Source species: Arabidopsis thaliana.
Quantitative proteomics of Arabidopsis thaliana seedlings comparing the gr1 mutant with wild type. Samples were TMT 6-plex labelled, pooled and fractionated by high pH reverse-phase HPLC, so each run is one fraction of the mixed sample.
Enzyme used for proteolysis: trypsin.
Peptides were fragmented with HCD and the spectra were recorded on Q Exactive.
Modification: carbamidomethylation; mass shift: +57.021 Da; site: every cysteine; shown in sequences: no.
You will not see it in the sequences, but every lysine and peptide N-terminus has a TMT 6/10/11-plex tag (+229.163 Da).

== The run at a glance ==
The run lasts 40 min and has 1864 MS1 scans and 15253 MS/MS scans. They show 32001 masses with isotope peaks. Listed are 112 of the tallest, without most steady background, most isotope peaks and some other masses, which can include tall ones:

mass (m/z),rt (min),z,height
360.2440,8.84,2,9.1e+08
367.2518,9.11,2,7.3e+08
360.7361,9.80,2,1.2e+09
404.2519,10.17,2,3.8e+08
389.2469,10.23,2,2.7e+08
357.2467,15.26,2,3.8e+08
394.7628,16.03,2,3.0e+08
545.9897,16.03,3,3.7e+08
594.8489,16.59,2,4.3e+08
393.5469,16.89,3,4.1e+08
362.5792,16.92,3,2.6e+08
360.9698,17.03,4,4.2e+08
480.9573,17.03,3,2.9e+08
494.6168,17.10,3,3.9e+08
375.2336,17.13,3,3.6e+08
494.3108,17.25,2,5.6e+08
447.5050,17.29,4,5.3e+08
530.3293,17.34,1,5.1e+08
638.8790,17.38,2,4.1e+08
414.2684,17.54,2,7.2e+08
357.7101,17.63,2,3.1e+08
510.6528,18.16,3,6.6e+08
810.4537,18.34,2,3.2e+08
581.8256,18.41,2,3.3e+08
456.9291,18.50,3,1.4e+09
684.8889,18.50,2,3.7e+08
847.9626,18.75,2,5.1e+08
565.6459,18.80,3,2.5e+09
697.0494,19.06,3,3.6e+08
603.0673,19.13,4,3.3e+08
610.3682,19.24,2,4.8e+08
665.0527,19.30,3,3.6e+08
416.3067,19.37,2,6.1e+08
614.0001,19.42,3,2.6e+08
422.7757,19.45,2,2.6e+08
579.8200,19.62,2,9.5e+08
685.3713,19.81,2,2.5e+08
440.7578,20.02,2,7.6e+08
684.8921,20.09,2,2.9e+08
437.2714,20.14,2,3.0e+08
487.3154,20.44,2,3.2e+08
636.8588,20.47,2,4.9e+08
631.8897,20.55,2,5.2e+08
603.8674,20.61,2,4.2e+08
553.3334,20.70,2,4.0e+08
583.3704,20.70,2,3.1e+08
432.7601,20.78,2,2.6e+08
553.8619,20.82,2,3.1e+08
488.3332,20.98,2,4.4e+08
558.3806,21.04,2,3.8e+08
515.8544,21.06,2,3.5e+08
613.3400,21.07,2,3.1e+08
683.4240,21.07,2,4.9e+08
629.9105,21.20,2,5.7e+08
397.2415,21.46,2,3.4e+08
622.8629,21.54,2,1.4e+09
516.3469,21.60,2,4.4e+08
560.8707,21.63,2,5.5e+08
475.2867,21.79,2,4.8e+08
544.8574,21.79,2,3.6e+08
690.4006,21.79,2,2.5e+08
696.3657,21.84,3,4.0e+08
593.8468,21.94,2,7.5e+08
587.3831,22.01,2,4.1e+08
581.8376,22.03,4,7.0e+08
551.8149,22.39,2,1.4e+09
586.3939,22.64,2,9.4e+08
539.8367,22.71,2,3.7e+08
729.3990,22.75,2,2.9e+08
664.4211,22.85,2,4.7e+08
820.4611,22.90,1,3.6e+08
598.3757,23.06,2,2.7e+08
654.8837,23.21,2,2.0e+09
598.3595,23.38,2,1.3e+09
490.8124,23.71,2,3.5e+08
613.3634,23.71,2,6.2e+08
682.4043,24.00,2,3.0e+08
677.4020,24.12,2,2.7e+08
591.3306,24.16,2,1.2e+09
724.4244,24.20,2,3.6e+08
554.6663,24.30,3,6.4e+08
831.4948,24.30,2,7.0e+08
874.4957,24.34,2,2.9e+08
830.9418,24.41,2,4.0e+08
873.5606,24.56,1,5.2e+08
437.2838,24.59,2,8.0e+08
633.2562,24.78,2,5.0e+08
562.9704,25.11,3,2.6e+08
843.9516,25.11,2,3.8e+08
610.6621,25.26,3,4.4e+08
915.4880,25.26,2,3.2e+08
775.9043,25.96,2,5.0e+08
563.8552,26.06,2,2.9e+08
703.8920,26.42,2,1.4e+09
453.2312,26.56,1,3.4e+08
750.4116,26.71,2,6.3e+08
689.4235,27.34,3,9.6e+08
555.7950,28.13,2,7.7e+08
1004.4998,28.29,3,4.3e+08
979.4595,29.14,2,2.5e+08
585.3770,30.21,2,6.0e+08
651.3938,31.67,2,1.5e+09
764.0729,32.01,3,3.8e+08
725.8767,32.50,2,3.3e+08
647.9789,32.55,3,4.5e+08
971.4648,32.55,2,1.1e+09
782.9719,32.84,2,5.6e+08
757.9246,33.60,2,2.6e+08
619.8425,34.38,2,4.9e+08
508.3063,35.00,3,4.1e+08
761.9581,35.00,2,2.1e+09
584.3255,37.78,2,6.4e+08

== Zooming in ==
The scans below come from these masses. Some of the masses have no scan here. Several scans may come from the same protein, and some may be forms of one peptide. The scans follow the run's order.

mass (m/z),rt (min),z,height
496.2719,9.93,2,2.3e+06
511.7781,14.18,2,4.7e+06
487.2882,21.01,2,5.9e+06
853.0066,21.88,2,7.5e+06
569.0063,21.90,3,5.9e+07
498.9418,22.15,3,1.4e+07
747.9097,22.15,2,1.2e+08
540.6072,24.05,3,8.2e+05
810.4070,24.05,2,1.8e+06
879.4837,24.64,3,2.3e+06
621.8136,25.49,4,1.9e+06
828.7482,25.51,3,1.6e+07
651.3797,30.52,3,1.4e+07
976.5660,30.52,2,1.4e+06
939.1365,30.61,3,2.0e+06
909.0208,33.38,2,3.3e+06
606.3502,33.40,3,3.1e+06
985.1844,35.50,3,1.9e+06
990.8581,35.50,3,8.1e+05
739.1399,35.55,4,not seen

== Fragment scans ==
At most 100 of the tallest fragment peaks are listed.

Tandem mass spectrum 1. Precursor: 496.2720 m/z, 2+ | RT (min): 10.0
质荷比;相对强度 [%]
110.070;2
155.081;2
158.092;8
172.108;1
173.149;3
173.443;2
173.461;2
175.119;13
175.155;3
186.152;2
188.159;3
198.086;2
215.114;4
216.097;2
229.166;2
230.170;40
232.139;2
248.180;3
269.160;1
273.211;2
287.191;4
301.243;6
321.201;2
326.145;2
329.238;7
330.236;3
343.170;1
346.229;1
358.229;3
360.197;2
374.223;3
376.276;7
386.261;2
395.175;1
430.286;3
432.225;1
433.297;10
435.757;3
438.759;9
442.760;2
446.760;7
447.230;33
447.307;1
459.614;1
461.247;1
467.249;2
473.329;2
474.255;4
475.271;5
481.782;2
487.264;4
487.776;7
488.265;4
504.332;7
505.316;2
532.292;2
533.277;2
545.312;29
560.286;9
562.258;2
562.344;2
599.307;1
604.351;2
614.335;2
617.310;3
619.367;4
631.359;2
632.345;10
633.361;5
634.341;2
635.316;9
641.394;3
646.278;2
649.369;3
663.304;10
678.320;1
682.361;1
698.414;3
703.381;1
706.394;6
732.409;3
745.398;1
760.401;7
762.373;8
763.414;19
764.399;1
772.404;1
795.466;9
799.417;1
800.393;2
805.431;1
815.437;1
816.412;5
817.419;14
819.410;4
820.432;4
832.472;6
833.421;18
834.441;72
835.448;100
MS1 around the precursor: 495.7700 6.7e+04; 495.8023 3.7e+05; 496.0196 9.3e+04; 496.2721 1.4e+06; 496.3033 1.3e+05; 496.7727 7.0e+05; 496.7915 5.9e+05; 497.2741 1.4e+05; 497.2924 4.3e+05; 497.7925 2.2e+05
Potential peptides: {"VTDSQGR": "99%"}
Annotation: 158.092 is y1-NH3+, 175.119 is y1+, 215.114 is y2-NH3+, 230.170 is tag ion, 232.139 is y2+, 301.243 is a1+, 329.238 is b1+, 343.170 is y3-NH3+, 360.197 is y3+, 430.286 is b2+, 447.230 is y4+, 487.264 is precursor-H2O++, 545.312 is b3+, 562.258 is y5+, 604.351 is a4+, 614.335 is b4-H2O+, 632.345 is b4+, 646.278 is y6-NH3+, 663.304 is y6+, 732.409 is a5+, 760.401 is b5+, 799.417 is b6-H2O+, 800.393 is b6-NH3+, 817.419 is b6+

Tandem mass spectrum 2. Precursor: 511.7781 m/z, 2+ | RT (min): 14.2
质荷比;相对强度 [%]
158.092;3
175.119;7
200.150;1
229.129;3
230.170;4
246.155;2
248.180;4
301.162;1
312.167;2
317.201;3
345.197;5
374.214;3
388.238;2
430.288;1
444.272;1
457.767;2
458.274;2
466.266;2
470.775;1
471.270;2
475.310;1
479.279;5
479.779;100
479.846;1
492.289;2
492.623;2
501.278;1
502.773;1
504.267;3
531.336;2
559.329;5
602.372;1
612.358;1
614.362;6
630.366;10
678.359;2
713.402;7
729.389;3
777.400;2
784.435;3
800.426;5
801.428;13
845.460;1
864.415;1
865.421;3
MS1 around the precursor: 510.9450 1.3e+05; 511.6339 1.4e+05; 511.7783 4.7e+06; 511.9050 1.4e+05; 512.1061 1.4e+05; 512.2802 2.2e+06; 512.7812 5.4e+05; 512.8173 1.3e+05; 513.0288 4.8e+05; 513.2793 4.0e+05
Potential peptides: {"DLTAM(ox)AR": "99%"}
Annotation: 158.092 is y1-NH3+, 175.119 is y1+, 229.129 is y2-NH3+, 230.170 is tag ion, 246.155 is y2+, 317.201 is a1+, 345.197 is b1+, 430.288 is a2+, 479.779 is precursor-CH4SO++, 501.278 is y5-CH4SO+, 502.773 is precursor-H2O++, 531.336 is a3+, 559.329 is b3+, 602.372 is a4+, 612.358 is b4-H2O+, 614.362 is y6-CH4SO+, 630.366 is b4+, 678.359 is y6+, 713.402 is b5-CH4SO+, 777.400 is b5+, 784.435 is b6-CH4SO+

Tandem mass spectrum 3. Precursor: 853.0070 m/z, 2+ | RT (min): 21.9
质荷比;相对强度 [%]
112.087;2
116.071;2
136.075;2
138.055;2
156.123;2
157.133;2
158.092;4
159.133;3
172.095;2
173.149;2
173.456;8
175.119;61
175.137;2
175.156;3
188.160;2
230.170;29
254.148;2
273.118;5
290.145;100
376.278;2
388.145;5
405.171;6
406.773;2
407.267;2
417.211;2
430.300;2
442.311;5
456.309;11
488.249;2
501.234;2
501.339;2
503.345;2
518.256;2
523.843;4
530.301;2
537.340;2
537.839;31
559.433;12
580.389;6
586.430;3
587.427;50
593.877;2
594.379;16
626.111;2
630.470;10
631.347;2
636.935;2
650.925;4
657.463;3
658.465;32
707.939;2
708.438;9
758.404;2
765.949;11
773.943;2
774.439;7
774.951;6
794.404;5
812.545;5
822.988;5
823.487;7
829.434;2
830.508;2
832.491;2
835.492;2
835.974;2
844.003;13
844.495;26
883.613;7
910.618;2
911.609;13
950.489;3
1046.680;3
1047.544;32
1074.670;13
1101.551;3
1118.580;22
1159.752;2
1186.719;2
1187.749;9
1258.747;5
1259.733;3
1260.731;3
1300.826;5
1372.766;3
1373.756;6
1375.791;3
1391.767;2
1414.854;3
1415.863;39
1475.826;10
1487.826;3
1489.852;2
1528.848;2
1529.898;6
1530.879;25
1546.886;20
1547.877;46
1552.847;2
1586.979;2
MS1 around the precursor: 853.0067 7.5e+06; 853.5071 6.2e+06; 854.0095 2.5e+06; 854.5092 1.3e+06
Potential peptides: {"KAPGVYIIDDR": "99%"}
Annotation: 112.087 is immonium R-NH3, 136.075 is immonium Y, 158.092 is y1-NH3+, 175.119 is y1+, 230.170 is tag ion, 254.148 is PGV internal, 273.118 is y2-NH3+, 290.145 is y2+, 388.145 is y3-NH3+, 405.171 is y3+, 417.211 is PGVY internal, 456.309 is b5++, 501.234 is y4-NH3+, 518.256 is y4+, 537.839 is b6++, 559.433 is a1+, 587.427 is b1+, 594.379 is b7++, 630.470 is a2+, 631.347 is y5+, 650.925 is b8++, 658.465 is b2+, 708.438 is b9++, 765.949 is b10++, 794.404 is y6+, 812.545 is b4+, 844.003 is precursor-H2O++, 844.495 is precursor-NH3++, 883.613 is a5+, 911.609 is b5+, 950.489 is y8+, 1046.680 is a6+, 1047.544 is y9+, 1074.670 is b6+, 1101.551 is y10-NH3+, 1118.580 is y10+, 1159.752 is a7+, 1187.749 is b7+, 1300.826 is b8+, 1415.863 is b9+, 1530.879 is b10+

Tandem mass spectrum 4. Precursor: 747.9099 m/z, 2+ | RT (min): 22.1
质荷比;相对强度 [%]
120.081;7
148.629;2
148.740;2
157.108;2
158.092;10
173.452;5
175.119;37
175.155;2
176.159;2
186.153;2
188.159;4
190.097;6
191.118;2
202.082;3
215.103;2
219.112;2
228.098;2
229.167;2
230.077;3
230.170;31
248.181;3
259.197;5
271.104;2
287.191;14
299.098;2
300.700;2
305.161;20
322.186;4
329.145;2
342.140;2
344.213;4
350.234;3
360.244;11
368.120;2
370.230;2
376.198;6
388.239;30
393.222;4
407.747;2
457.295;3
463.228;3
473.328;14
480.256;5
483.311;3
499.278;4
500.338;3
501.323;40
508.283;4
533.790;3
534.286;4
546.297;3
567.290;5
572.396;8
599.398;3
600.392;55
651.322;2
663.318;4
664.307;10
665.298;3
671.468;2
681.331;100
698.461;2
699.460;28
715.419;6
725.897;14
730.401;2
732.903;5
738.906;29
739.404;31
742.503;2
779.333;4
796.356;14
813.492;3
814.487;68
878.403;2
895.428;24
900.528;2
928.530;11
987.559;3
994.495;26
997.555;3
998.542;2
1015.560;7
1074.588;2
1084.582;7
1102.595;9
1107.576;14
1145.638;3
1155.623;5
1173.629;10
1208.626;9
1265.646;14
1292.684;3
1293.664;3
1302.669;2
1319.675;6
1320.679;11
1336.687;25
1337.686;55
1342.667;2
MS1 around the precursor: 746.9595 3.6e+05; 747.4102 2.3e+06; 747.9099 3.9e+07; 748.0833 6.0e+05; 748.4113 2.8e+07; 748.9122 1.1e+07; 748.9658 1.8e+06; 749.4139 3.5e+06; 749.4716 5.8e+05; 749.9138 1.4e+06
Potential peptides: {"GTIVVDNSSAFR": "99%"}
Annotation: 120.081 is immonium F, 157.108 is y1-H2O+, 158.092 is y1-NH3+, 175.119 is y1+, 191.118 is AF-CO internal, 202.082 is NS internal, 215.103 is VD internal, 219.112 is AF internal, 230.077 is DN internal, 230.170 is tag ion, 259.197 is a1+, 287.191 is b1+, 305.161 is y2-NH3+, 322.186 is y2+, 329.145 is VDN internal, 360.244 is a2+, 370.230 is b2-H2O+, 376.198 is y3-NH3+, 388.239 is b2+, 393.222 is y3+, 463.228 is y4-NH3+, 473.328 is a3+, 480.256 is y4+, 483.311 is b3-H2O+, 501.323 is b3+, 567.290 is y5+, 572.396 is a4+, 600.392 is b4+, 663.318 is y6-H2O+, 664.307 is y6-NH3+, 671.468 is a5+, 681.331 is y6+, 699.460 is b5+, 738.906 is precursor-H2O++, 739.404 is precursor-H2O++ 13C, 779.333 is y7-NH3+, 796.356 is y7+, 814.487 is b6+, 878.403 is y8-NH3+, 895.428 is y8+, 928.530 is b7+, 987.559 is a8+, 994.495 is y9+, 997.555 is b8-H2O+, 998.542 is b8-NH3+, 1015.560 is b8+, 1084.582 is b9-H2O+, 1102.595 is b9+, 1107.576 is y10+, 1145.638 is a10+, 1155.623 is b10-H2O+, 1173.629 is b10+, 1208.626 is y11+

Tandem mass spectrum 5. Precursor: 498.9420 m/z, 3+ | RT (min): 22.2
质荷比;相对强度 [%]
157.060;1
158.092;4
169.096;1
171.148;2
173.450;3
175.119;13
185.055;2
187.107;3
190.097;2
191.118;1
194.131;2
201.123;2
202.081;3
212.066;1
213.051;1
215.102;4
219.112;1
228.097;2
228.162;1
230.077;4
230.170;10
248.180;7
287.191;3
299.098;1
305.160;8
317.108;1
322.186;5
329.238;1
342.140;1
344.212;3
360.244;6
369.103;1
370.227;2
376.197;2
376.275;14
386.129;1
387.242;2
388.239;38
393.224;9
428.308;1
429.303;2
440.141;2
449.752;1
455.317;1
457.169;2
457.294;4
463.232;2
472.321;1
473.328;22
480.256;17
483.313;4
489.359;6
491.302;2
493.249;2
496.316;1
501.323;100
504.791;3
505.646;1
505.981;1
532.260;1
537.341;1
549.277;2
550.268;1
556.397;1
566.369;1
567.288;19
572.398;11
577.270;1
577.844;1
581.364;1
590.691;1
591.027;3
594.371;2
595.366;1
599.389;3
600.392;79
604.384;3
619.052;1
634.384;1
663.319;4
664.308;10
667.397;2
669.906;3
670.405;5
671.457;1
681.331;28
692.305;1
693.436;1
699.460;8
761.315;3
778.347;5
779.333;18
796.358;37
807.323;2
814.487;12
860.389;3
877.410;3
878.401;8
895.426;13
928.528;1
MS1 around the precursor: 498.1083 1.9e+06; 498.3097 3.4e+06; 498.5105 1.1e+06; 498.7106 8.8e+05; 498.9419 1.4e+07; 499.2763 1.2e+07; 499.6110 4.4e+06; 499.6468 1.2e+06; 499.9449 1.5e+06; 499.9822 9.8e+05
The same neutral mass as scan 4, in a different charge state and at about the same time. Shared peaks include that scan's y1+, y2+, y3+, y4+, y5+, y6+, y7+ and y8+.
Potential peptides: {"GTIVVDNSSAFR": "99%"}
Annotation: 158.092 is y1-NH3+, 175.119 is y1+, 187.107 is VD-CO internal, 191.118 is AF-CO internal, 202.081 is NS internal, 215.102 is VD internal, 219.112 is AF internal, 230.077 is DN internal, 230.170 is tag ion, 287.191 is b1+, 299.098 is DNS-H2O internal, 305.160 is y2-NH3+, 317.108 is DNS internal, 322.186 is y2+, 360.244 is a2+, 370.227 is b2-H2O+, 376.197 is y3-NH3+, 388.239 is b2+, 393.224 is y3+, 463.232 is y4-NH3+, 473.328 is a3+, 480.256 is y4+, 483.313 is b3-H2O+, 501.323 is b3+, 549.277 is y5-H2O+, 567.288 is y5+, 572.398 is a4+, 600.392 is b4+, 663.319 is y6-H2O+, 664.308 is y6-NH3+, 681.331 is y6+, 699.460 is b5+, 778.347 is y7-H2O+, 779.333 is y7-NH3+, 796.358 is y7+, 814.487 is b6+, 877.410 is y8-H2O+, 878.401 is y8-NH3+, 895.426 is y8+, 928.528 is b7+

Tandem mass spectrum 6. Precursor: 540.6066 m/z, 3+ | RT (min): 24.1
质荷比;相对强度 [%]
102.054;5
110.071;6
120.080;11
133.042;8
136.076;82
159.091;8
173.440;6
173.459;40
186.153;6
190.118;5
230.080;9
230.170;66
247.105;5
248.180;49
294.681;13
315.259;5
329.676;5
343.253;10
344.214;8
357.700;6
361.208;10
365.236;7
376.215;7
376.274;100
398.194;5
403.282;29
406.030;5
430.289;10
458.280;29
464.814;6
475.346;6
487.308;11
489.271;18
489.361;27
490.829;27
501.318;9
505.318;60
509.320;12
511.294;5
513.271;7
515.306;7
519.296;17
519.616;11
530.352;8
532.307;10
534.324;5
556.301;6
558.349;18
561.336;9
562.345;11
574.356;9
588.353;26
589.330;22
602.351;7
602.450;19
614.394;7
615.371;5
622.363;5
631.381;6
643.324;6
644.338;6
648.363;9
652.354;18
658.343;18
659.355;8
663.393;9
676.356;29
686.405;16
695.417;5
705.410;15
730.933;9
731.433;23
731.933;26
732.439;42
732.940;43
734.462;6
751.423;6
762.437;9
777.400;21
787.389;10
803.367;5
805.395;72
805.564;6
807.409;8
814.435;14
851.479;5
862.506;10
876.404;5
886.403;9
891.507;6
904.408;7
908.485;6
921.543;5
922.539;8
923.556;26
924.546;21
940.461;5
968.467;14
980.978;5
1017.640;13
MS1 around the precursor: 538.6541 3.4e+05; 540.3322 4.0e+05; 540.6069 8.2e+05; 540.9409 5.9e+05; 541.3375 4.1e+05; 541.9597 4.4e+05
Potential peptides: {"IDMSEYM(ox)EK": "99%"}
Annotation: 102.054 is immonium E, 136.076 is immonium Y, 230.170 is tag ion, 315.259 is a1+, 343.253 is b1+, 376.274 is y1+, 430.289 is a2+, 458.280 is b2+, 487.308 is y2-H2O+, 505.318 is y2+, 561.336 is a3+, 588.353 is y3-CH4SO+, 589.330 is b3+, 648.363 is a4+, 652.354 is y3+, 658.343 is b4-H2O+, 676.356 is b4+, 751.423 is y4-CH4SO+, 777.400 is a5+, 787.389 is b5-H2O+, 805.395 is b5+, 940.461 is a6+, 968.467 is b6+

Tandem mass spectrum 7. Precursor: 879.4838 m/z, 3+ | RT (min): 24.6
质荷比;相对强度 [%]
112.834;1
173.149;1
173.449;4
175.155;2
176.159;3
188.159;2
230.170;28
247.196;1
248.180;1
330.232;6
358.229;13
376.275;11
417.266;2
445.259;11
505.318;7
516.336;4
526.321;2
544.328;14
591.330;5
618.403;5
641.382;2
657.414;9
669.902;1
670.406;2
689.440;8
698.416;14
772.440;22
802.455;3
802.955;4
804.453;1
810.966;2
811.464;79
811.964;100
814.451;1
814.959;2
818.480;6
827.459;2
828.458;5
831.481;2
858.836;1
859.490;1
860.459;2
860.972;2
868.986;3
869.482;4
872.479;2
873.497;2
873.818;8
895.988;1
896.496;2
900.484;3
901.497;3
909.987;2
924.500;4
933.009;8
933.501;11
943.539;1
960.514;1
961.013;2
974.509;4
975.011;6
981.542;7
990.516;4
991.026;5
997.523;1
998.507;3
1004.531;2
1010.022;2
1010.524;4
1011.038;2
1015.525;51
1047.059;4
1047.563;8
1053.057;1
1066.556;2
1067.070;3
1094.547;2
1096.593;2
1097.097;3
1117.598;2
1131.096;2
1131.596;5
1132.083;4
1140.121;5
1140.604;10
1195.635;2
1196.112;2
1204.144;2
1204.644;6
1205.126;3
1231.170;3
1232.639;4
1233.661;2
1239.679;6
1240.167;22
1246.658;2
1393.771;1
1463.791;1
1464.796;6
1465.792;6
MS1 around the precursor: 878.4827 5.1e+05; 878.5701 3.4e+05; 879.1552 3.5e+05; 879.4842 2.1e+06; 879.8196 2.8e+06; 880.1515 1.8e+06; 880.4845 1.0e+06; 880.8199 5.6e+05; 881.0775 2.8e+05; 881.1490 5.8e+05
Potential peptides: {"QSVIDQDPEGKYEALEK": "99%"}
Annotation: 230.170 is tag ion, 330.232 is a1+, 358.229 is b1+, 376.275 is y1+, 417.266 is a2+, 445.259 is b2+, 505.318 is y2+, 516.336 is a3+, 526.321 is b3-H2O+, 544.328 is b3+, 618.403 is y3+, 641.382 is PEGK internal, 657.414 is b4+, 669.902 is y7++, 670.406 is y7++ 13C, 689.440 is y4+, 698.416 is y8++, 772.440 is b5+, 802.455 is y10-H2O++, 802.955 is y10-NH3++, 811.464 is y10++, 811.964 is y10++ 13C, 818.480 is y5+, 828.458 is b11++, 860.459 is y11-NH3++, 868.986 is y11++, 869.482 is y11++ 13C, 873.818 is precursor-NH3+++, 909.987 is b12++, 924.500 is y12-NH3++, 933.009 is y12++, 974.509 is b13++, 975.011 is b13++ 13C, 981.542 is y6+, 990.516 is y13++, 991.026 is y13++ 13C, 997.523 is b7-H2O+, 998.507 is b7-NH3+, 1010.022 is b14++, 1010.524 is b14++ 13C, 1015.525 is b7+, 1047.059 is y14++, 1047.563 is y14++ 13C, 1066.556 is b15++, 1096.593 is y15++, 1097.097 is y15++ 13C, 1131.096 is b16++, 1131.596 is y16-NH3++, 1140.121 is y16++

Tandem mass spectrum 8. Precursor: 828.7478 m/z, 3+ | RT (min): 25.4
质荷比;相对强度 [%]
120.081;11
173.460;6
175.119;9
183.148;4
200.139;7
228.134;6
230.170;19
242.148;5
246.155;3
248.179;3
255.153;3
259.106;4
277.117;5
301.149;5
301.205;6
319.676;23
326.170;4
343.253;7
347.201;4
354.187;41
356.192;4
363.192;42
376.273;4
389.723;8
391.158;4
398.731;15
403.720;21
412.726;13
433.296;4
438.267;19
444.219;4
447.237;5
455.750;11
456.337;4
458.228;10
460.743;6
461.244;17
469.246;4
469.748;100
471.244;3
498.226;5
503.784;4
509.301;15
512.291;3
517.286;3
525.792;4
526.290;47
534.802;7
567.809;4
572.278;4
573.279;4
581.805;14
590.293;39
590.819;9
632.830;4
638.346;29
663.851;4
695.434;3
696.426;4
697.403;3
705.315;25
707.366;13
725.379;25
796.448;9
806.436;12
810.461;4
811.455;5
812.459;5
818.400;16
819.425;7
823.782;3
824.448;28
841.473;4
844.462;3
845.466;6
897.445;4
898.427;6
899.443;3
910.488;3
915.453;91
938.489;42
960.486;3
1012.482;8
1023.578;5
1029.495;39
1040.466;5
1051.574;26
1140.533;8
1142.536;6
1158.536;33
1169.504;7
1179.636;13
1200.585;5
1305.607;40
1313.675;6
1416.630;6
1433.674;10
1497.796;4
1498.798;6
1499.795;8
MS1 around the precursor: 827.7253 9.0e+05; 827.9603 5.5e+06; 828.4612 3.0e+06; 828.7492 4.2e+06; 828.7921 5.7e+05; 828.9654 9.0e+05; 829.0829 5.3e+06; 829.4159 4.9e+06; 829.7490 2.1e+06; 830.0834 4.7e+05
Potential peptides: {"AHAESVNLQFENPLDENTAR": "99%"}
Annotation: 120.081 is immonium F, 175.119 is y1+, 200.139 is NL-CO internal, 228.134 is NL internal, 230.170 is tag ion, 242.148 is LQ internal, 246.155 is y2+, 255.153 is b3++, 259.106 is FE-H2O internal, 277.117 is FE internal, 301.149 is SVN internal, 301.205 is b1+, 319.676 is b4++, 326.170 is PLD internal, 347.201 is y3+, 354.187 is b5-H2O++, 356.192 is NLQ internal, 363.192 is b5++, 391.158 is FEN internal, 403.720 is b6-H2O++, 412.726 is b6++, 438.267 is b2+, 444.219 is y4-NH3+, 458.228 is y8++, 460.743 is b7-H2O++, 461.244 is y4+, 469.748 is b7++, 509.301 is b3+, 517.286 is b8-H2O++, 526.290 is b8++, 572.278 is y5-H2O+, 581.805 is b9-NH3++, 590.293 is y5+, 638.346 is b4+, 663.851 is b10++, 705.315 is y6+, 707.366 is b5-H2O+, 725.379 is b5+, 796.448 is a6+, 806.436 is b6-H2O+, 818.400 is y7+, 824.448 is b6+, 897.445 is y8-H2O+, 898.427 is y8-NH3+, 910.488 is a7+, 915.453 is y8+, 938.489 is b7+, 1023.578 is a8+, 1029.495 is y9+, 1051.574 is b8+, 1140.533 is y10-H2O+, 1158.536 is y10+, 1179.636 is b9+, 1305.607 is y11+, 1416.630 is y12-NH3+, 1433.674 is y12+

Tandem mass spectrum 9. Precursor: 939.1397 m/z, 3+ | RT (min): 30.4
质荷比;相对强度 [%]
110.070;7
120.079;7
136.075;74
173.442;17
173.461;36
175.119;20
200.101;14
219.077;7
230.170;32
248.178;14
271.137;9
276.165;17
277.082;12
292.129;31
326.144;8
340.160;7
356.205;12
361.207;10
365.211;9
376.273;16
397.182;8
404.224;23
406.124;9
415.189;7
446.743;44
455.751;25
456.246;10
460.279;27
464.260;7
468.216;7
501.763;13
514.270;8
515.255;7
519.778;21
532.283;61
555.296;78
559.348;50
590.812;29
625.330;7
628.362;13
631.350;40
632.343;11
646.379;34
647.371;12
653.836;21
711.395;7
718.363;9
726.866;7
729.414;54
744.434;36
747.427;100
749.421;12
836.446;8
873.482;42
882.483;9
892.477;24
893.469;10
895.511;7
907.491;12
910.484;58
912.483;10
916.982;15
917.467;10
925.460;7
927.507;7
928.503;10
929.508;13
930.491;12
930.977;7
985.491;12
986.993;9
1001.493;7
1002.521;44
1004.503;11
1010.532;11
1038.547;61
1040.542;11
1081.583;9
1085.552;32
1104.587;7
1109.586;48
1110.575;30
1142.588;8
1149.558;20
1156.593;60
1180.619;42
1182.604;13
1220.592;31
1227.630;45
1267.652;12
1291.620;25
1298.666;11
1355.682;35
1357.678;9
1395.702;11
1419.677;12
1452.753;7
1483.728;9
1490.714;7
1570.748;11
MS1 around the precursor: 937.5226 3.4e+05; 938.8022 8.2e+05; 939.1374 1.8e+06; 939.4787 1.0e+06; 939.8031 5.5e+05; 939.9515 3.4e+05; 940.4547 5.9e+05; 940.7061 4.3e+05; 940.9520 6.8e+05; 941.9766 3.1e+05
Potential peptides: {"MVVSTYQAASGAGAAAM(ox)EELVQQTR as its M+1 isotope": "99%"}
Annotation: 136.075 is immonium Y, 175.119 is y1+, 200.101 is QA internal, 219.077 is AM(ox) internal, 230.170 is tag ion, 271.137 is QAA internal, 276.165 is y2+, 277.082 is M(ox)E internal, 292.129 is YQ internal, 361.207 is b1+, 404.224 is y3+, 406.124 is M(ox)EE internal, 460.279 is b2+, 501.763 is y8++, 514.270 is y4-H2O+, 515.255 is y4-NH3+, 532.283 is y4+, 559.348 is b3+, 628.362 is b4-H2O+, 631.350 is y5+, 646.379 is b4+, 729.414 is b5-H2O+, 744.434 is y6+, 747.427 is b5+, 873.482 is y7+, 892.477 is b6-H2O+, 910.484 is b6+, 917.467 is precursor-CH4SO+++, 985.491 is y8-NH3+, 1002.521 is y8+, 1038.547 is b7+, 1081.583 is a8+, 1085.552 is y9-CH4SO+, 1109.586 is b8+, 1149.558 is y9+, 1156.593 is y10-CH4SO+, 1180.619 is b9+, 1220.592 is y10+, 1227.630 is y11-CH4SO+, 1267.652 is b10+, 1291.620 is y11+, 1298.666 is y12-CH4SO+, 1355.682 is y13-CH4SO+, 1395.702 is b12+, 1419.677 is y13+, 1452.753 is b13+, 1490.714 is y14+

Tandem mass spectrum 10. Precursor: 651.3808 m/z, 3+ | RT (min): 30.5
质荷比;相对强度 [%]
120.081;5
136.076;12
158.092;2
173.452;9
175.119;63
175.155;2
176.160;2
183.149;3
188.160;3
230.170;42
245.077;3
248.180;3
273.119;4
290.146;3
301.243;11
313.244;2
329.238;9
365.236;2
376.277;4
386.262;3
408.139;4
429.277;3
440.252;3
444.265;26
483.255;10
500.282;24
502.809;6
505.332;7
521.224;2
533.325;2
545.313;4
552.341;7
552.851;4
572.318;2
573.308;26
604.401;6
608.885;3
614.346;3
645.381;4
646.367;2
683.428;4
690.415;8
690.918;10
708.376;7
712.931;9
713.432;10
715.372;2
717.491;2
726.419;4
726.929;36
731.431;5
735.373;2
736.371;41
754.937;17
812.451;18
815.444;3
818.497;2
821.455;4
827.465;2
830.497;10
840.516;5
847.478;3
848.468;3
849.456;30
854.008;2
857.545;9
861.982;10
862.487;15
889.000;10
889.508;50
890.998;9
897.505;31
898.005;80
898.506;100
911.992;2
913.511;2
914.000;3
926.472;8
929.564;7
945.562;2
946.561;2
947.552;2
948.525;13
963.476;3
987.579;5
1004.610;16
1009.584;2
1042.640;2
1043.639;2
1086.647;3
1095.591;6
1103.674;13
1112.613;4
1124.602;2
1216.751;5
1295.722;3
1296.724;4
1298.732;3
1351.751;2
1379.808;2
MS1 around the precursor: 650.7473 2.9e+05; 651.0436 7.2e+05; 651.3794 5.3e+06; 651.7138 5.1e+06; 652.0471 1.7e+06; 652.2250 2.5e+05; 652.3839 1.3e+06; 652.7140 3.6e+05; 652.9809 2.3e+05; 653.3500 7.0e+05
Potential peptides: {"VDEYIVFKPLDR": "99%"}
Annotation: 120.081 is immonium F, 136.076 is immonium Y, 158.092 is y1-NH3+, 175.119 is y1+, 230.170 is tag ion, 245.077 is DE internal, 273.119 is y2-NH3+, 290.146 is y2+, 301.243 is a1+, 329.238 is b1+, 408.139 is DEY internal, 429.277 is y5++, 444.265 is b2+, 483.255 is y4-NH3+, 500.282 is y4+, 502.809 is y6++, 505.332 is FK internal, 521.224 is DEYI internal, 545.313 is a3+, 552.341 is y7++, 573.308 is b3+, 604.401 is VFK internal, 608.885 is y8++, 645.381 is precursor-H2O+++, 683.428 is KPLD internal, 690.415 is y9++, 690.918 is y9++ 13C, 708.376 is a4+, 726.929 is b8++, 736.371 is b4+, 754.937 is y10++, 812.451 is y11++, 821.455 is a5+, 840.516 is y5-NH3+, 849.456 is b5+, 857.545 is y5+, 889.508 is b11++, 948.525 is b6+, 987.579 is y6-NH3+, 1004.610 is y6+, 1086.647 is y7-NH3+, 1095.591 is b7+, 1103.674 is y7+, 1216.751 is y8+

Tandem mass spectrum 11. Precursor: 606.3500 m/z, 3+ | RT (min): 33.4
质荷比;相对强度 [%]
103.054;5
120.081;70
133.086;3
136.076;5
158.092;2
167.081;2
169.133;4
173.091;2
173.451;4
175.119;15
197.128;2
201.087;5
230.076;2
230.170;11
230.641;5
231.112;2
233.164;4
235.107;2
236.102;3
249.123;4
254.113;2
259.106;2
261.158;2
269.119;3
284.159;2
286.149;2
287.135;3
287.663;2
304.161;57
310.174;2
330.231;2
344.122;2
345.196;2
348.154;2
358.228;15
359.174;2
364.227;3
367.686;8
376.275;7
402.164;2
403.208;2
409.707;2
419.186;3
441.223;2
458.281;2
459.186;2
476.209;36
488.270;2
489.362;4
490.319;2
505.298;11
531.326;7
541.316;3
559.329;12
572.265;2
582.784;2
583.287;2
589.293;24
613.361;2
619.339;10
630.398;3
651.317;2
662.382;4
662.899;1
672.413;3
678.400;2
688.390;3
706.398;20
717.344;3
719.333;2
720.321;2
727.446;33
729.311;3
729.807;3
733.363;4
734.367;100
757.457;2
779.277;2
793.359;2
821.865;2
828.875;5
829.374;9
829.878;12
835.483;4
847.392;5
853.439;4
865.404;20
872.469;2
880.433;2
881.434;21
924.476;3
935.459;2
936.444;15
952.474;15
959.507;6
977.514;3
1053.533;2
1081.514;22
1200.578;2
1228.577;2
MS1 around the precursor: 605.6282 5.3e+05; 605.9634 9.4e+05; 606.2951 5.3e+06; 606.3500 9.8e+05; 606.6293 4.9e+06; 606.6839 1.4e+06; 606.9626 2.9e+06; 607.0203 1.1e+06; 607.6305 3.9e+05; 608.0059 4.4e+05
Potential peptides: {"DLTFPSSIPVSLVGR": "99%"}
Annotation: 120.081 is immonium F, 158.092 is y1-NH3+, 175.119 is y1+, 230.170 is tag ion, 284.159 is PVS internal, 345.196 is b1+, 364.227 is y7++, 458.281 is b2+, 531.326 is y5+, 541.316 is b3-H2O+, 559.329 is b3+, 613.361 is y6-NH3+, 630.398 is y6+, 678.400 is a4+, 688.390 is b4-H2O+, 706.398 is b4+, 727.446 is y7+, 872.469 is b6-H2O+, 959.507 is b7-H2O+, 977.514 is b7+
Another precursor seems to contribute: QFNDFAEFLGDER [z=3] - 304.161 is y2+, 419.186 is y3+, 476.209 is y4+, 505.298 is b2+, 589.293 is y5+, 619.339 is b3+, 734.367 is b4+, 865.404 is y7+, 881.434 is b5+, 936.444 is y8+, 952.474 is b6+, 1081.514 is b7+, 1228.577 is b8+

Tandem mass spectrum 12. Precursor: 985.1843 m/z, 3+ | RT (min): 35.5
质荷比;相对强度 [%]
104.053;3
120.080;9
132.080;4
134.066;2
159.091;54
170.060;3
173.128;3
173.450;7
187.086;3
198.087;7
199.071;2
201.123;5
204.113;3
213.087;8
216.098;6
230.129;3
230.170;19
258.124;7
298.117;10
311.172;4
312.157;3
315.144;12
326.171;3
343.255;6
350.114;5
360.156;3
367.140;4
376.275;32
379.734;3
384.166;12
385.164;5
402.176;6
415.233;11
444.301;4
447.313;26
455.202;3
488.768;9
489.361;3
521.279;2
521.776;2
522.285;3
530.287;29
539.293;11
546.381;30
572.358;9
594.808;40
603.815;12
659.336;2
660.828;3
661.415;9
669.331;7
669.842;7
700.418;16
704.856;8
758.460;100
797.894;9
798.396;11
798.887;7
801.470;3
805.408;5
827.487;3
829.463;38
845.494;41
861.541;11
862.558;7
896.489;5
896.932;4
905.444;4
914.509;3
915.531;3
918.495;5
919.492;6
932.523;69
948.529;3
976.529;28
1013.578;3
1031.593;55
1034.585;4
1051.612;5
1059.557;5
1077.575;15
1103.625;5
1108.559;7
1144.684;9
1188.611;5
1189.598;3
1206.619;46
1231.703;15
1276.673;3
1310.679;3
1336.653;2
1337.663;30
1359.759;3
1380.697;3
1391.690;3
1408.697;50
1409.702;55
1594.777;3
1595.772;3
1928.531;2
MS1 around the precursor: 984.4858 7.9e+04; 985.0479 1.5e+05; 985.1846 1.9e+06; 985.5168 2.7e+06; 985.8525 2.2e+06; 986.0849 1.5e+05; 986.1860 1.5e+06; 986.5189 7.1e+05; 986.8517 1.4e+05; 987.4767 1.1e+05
Potential peptides: {"LTQQEFTEMAWQSIVSSPDVAK": "99%"}
Annotation: 104.053 is immonium M, 120.080 is immonium F, 159.091 is immonium W, 173.128 is SI-CO internal, 198.087 is QS-H2O internal, 201.123 is SI internal, 213.087 is PD internal, 216.098 is QS internal, 230.129 is AW-CO internal, 230.170 is tag ion, 258.124 is AW internal, 312.157 is PDV internal, 315.144 is WQ internal, 343.255 is b1+, 376.275 is y1+, 379.734 is y5++, 384.166 is WQS-H2O internal, 402.176 is WQS internal, 444.301 is b2+, 447.313 is y2+, 546.381 is y3+, 572.358 is b3+, 700.418 is b4+, 758.460 is y5+, 801.470 is a5+, 827.487 is y6-H2O+, 829.463 is b5+, 845.494 is y6+, 914.509 is y7-H2O+, 932.523 is y7+, 948.529 is a6+, 976.529 is b6+, 1013.578 is y8-H2O+, 1031.593 is y8+, 1059.557 is b7-H2O+, 1077.575 is b7+, 1144.684 is y9+, 1188.611 is b8-H2O+, 1189.598 is b8-NH3+, 1206.619 is b8+, 1231.703 is y10+, 1337.663 is b9+, 1359.759 is y11+, 1380.697 is a10+, 1408.697 is b10+, 1409.702 is b10+ 13C, 1594.777 is b11+, 1595.772 is b11+ 13C

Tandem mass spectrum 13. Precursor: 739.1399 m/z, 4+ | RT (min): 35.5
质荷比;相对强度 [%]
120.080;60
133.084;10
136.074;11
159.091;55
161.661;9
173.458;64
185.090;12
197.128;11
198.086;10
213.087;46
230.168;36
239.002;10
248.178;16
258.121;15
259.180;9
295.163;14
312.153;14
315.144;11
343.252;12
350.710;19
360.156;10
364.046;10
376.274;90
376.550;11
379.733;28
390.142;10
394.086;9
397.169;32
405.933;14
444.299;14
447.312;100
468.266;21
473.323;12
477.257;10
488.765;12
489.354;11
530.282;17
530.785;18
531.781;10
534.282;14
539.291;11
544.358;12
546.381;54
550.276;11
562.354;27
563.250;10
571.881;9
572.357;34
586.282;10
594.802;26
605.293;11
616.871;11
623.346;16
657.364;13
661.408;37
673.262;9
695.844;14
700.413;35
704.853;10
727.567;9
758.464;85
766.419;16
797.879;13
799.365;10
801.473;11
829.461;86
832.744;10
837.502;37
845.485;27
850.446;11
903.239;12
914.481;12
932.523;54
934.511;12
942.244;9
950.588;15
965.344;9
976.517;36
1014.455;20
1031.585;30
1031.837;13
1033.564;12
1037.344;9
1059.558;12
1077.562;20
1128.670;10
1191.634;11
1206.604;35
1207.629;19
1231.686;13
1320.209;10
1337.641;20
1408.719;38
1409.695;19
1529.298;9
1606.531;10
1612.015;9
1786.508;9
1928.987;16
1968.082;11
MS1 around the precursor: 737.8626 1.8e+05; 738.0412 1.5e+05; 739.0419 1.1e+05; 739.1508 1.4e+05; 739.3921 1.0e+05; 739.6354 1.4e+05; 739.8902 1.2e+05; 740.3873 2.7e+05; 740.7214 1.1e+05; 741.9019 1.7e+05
The same neutral mass as scan 12, at another charge and at about the same time. Shared peaks include that scan's y2+, y3+, y5+, y5++, y6+, y7+, y8+ and y10+.
Potential peptides: {"LTQQEFTEMAWQSIVSSPDVAK": "99%"}
Annotation: 120.080 is immonium F, 159.091 is immonium W, 185.090 is SP internal, 213.087 is PD internal, 230.168 is tag ion, 258.121 is AW internal, 312.153 is PDV internal, 315.144 is WQ internal, 343.252 is b1+, 376.274 is y1+, 379.733 is y5++, 444.299 is b2+, 447.312 is y2+, 544.358 is a3+, 546.381 is y3+, 572.357 is b3+, 661.408 is y4+, 700.413 is b4+, 758.464 is y5+, 829.461 is b5+, 845.485 is y6+, 932.523 is y7+, 976.517 is b6+, 1031.585 is y8+, 1059.558 is b7-H2O+, 1077.562 is b7+, 1206.604 is b8+, 1231.686 is y10+, 1337.641 is b9+, 1408.719 is b10+

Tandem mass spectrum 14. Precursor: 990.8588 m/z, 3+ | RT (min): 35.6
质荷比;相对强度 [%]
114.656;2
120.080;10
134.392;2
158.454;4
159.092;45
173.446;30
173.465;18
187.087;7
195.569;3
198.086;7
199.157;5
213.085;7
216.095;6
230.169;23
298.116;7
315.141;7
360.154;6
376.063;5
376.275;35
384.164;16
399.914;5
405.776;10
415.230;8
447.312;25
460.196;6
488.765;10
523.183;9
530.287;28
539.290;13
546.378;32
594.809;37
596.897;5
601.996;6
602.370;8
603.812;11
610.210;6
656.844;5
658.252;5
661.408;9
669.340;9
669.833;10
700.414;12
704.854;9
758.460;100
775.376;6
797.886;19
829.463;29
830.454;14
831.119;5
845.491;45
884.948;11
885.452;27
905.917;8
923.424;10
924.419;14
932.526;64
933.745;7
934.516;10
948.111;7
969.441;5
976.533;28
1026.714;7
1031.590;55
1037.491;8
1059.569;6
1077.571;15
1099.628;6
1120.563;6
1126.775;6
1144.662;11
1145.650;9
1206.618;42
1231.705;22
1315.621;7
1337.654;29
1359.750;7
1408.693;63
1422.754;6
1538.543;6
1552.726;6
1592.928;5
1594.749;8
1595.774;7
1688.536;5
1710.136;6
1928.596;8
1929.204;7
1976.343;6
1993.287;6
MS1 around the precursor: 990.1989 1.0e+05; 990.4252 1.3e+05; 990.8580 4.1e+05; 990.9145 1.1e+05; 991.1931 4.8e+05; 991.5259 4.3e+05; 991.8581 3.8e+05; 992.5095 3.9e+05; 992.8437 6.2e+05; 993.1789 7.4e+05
Potential peptides: {"LTQQEFTEMAW(ox)QSIVSSPDVAK as its M+1 isotope": "90%"}
Annotation: 120.080 is immonium F, 159.092 is immonium W, 213.085 is PD internal, 230.169 is tag ion, 376.275 is y1+, 447.312 is y2+, 546.378 is y3+, 661.408 is y4+, 700.414 is b4+, 758.460 is y5+, 829.463 is b5+, 845.491 is y6+, 932.526 is y7+, 976.533 is b6+, 1031.590 is y8+, 1059.569 is b7-H2O+, 1077.571 is b7+, 1144.662 is y9+, 1206.618 is b8+, 1231.705 is y10+, 1337.654 is b9+, 1359.750 is y11+, 1408.693 is b10+

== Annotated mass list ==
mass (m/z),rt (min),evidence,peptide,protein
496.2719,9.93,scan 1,VTDSQGR,CLPB3
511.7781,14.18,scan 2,DLTAM(ox)AR,CLPB3
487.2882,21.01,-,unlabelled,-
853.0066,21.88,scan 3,KAPGVYIIDDR,aspartate-semialdehyde dehydrogenase (A0A7G2DQT5)
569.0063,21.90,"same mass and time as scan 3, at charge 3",KAPGVYIIDDR,aspartate-semialdehyde dehydrogenase (A0A7G2DQT5)
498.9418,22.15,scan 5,GTIVVDNSSAFR,aspartate-semialdehyde dehydrogenase (A0A7G2DQT5)
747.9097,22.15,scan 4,GTIVVDNSSAFR,aspartate-semialdehyde dehydrogenase (A0A7G2DQT5)
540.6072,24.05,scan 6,IDMSEYM(ox)EK,CLPB3
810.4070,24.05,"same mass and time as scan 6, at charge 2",IDMSEYM(ox)EK,CLPB3
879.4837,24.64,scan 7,QSVIDQDPEGKYEALEK,CLPB3
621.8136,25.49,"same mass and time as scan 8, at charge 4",AHAESVNLQFENPLDENTAR,aspartate-semialdehyde dehydrogenase (A0A7G2DQT5)
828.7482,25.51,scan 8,AHAESVNLQFENPLDENTAR,aspartate-semialdehyde dehydrogenase (A0A7G2DQT5)
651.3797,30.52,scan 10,VDEYIVFKPLDR,CLPB3
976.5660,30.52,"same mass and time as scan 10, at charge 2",VDEYIVFKPLDR,CLPB3
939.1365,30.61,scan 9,MVVSTYQAASGAGAAAM(ox)EELVQQTR as its M+1 isotope,aspartate-semialdehyde dehydrogenase (A0A7G2DQT5)
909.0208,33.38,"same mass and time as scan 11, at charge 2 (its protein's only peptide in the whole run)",DLTFPSSIPVSLVGR,PHOT2 (rests on one peptide)
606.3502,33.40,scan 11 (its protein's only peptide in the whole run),DLTFPSSIPVSLVGR,PHOT2 (rests on one peptide)
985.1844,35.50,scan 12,LTQQEFTEMAWQSIVSSPDVAK,CLPB3
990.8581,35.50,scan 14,LTQQEFTEMAW(ox)QSIVSSPDVAK as its M+1 isotope,CLPB3
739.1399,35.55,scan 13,LTQQEFTEMAWQSIVSSPDVAK,CLPB3

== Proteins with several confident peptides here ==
- Scans 1, 2, 6, 7, 10, 12, 13 and 14: 6 peptides of Chaperone protein ClpB3, chloroplastic (CLPB3, Q9LF37). These scans cover residues 77-98, 223-239, 243-249, 712-720, 779-785 and 841-852 of its 968 residues.
- Scans 3, 4, 5, 8 and 9: 4 peptides of aspartate-semialdehyde dehydrogenase (AT9943_LOCUS1275, A0A7G2DQT5). These scans cover residues 388-399, 455-479, 546-565 and 570-580 of its 639 residues.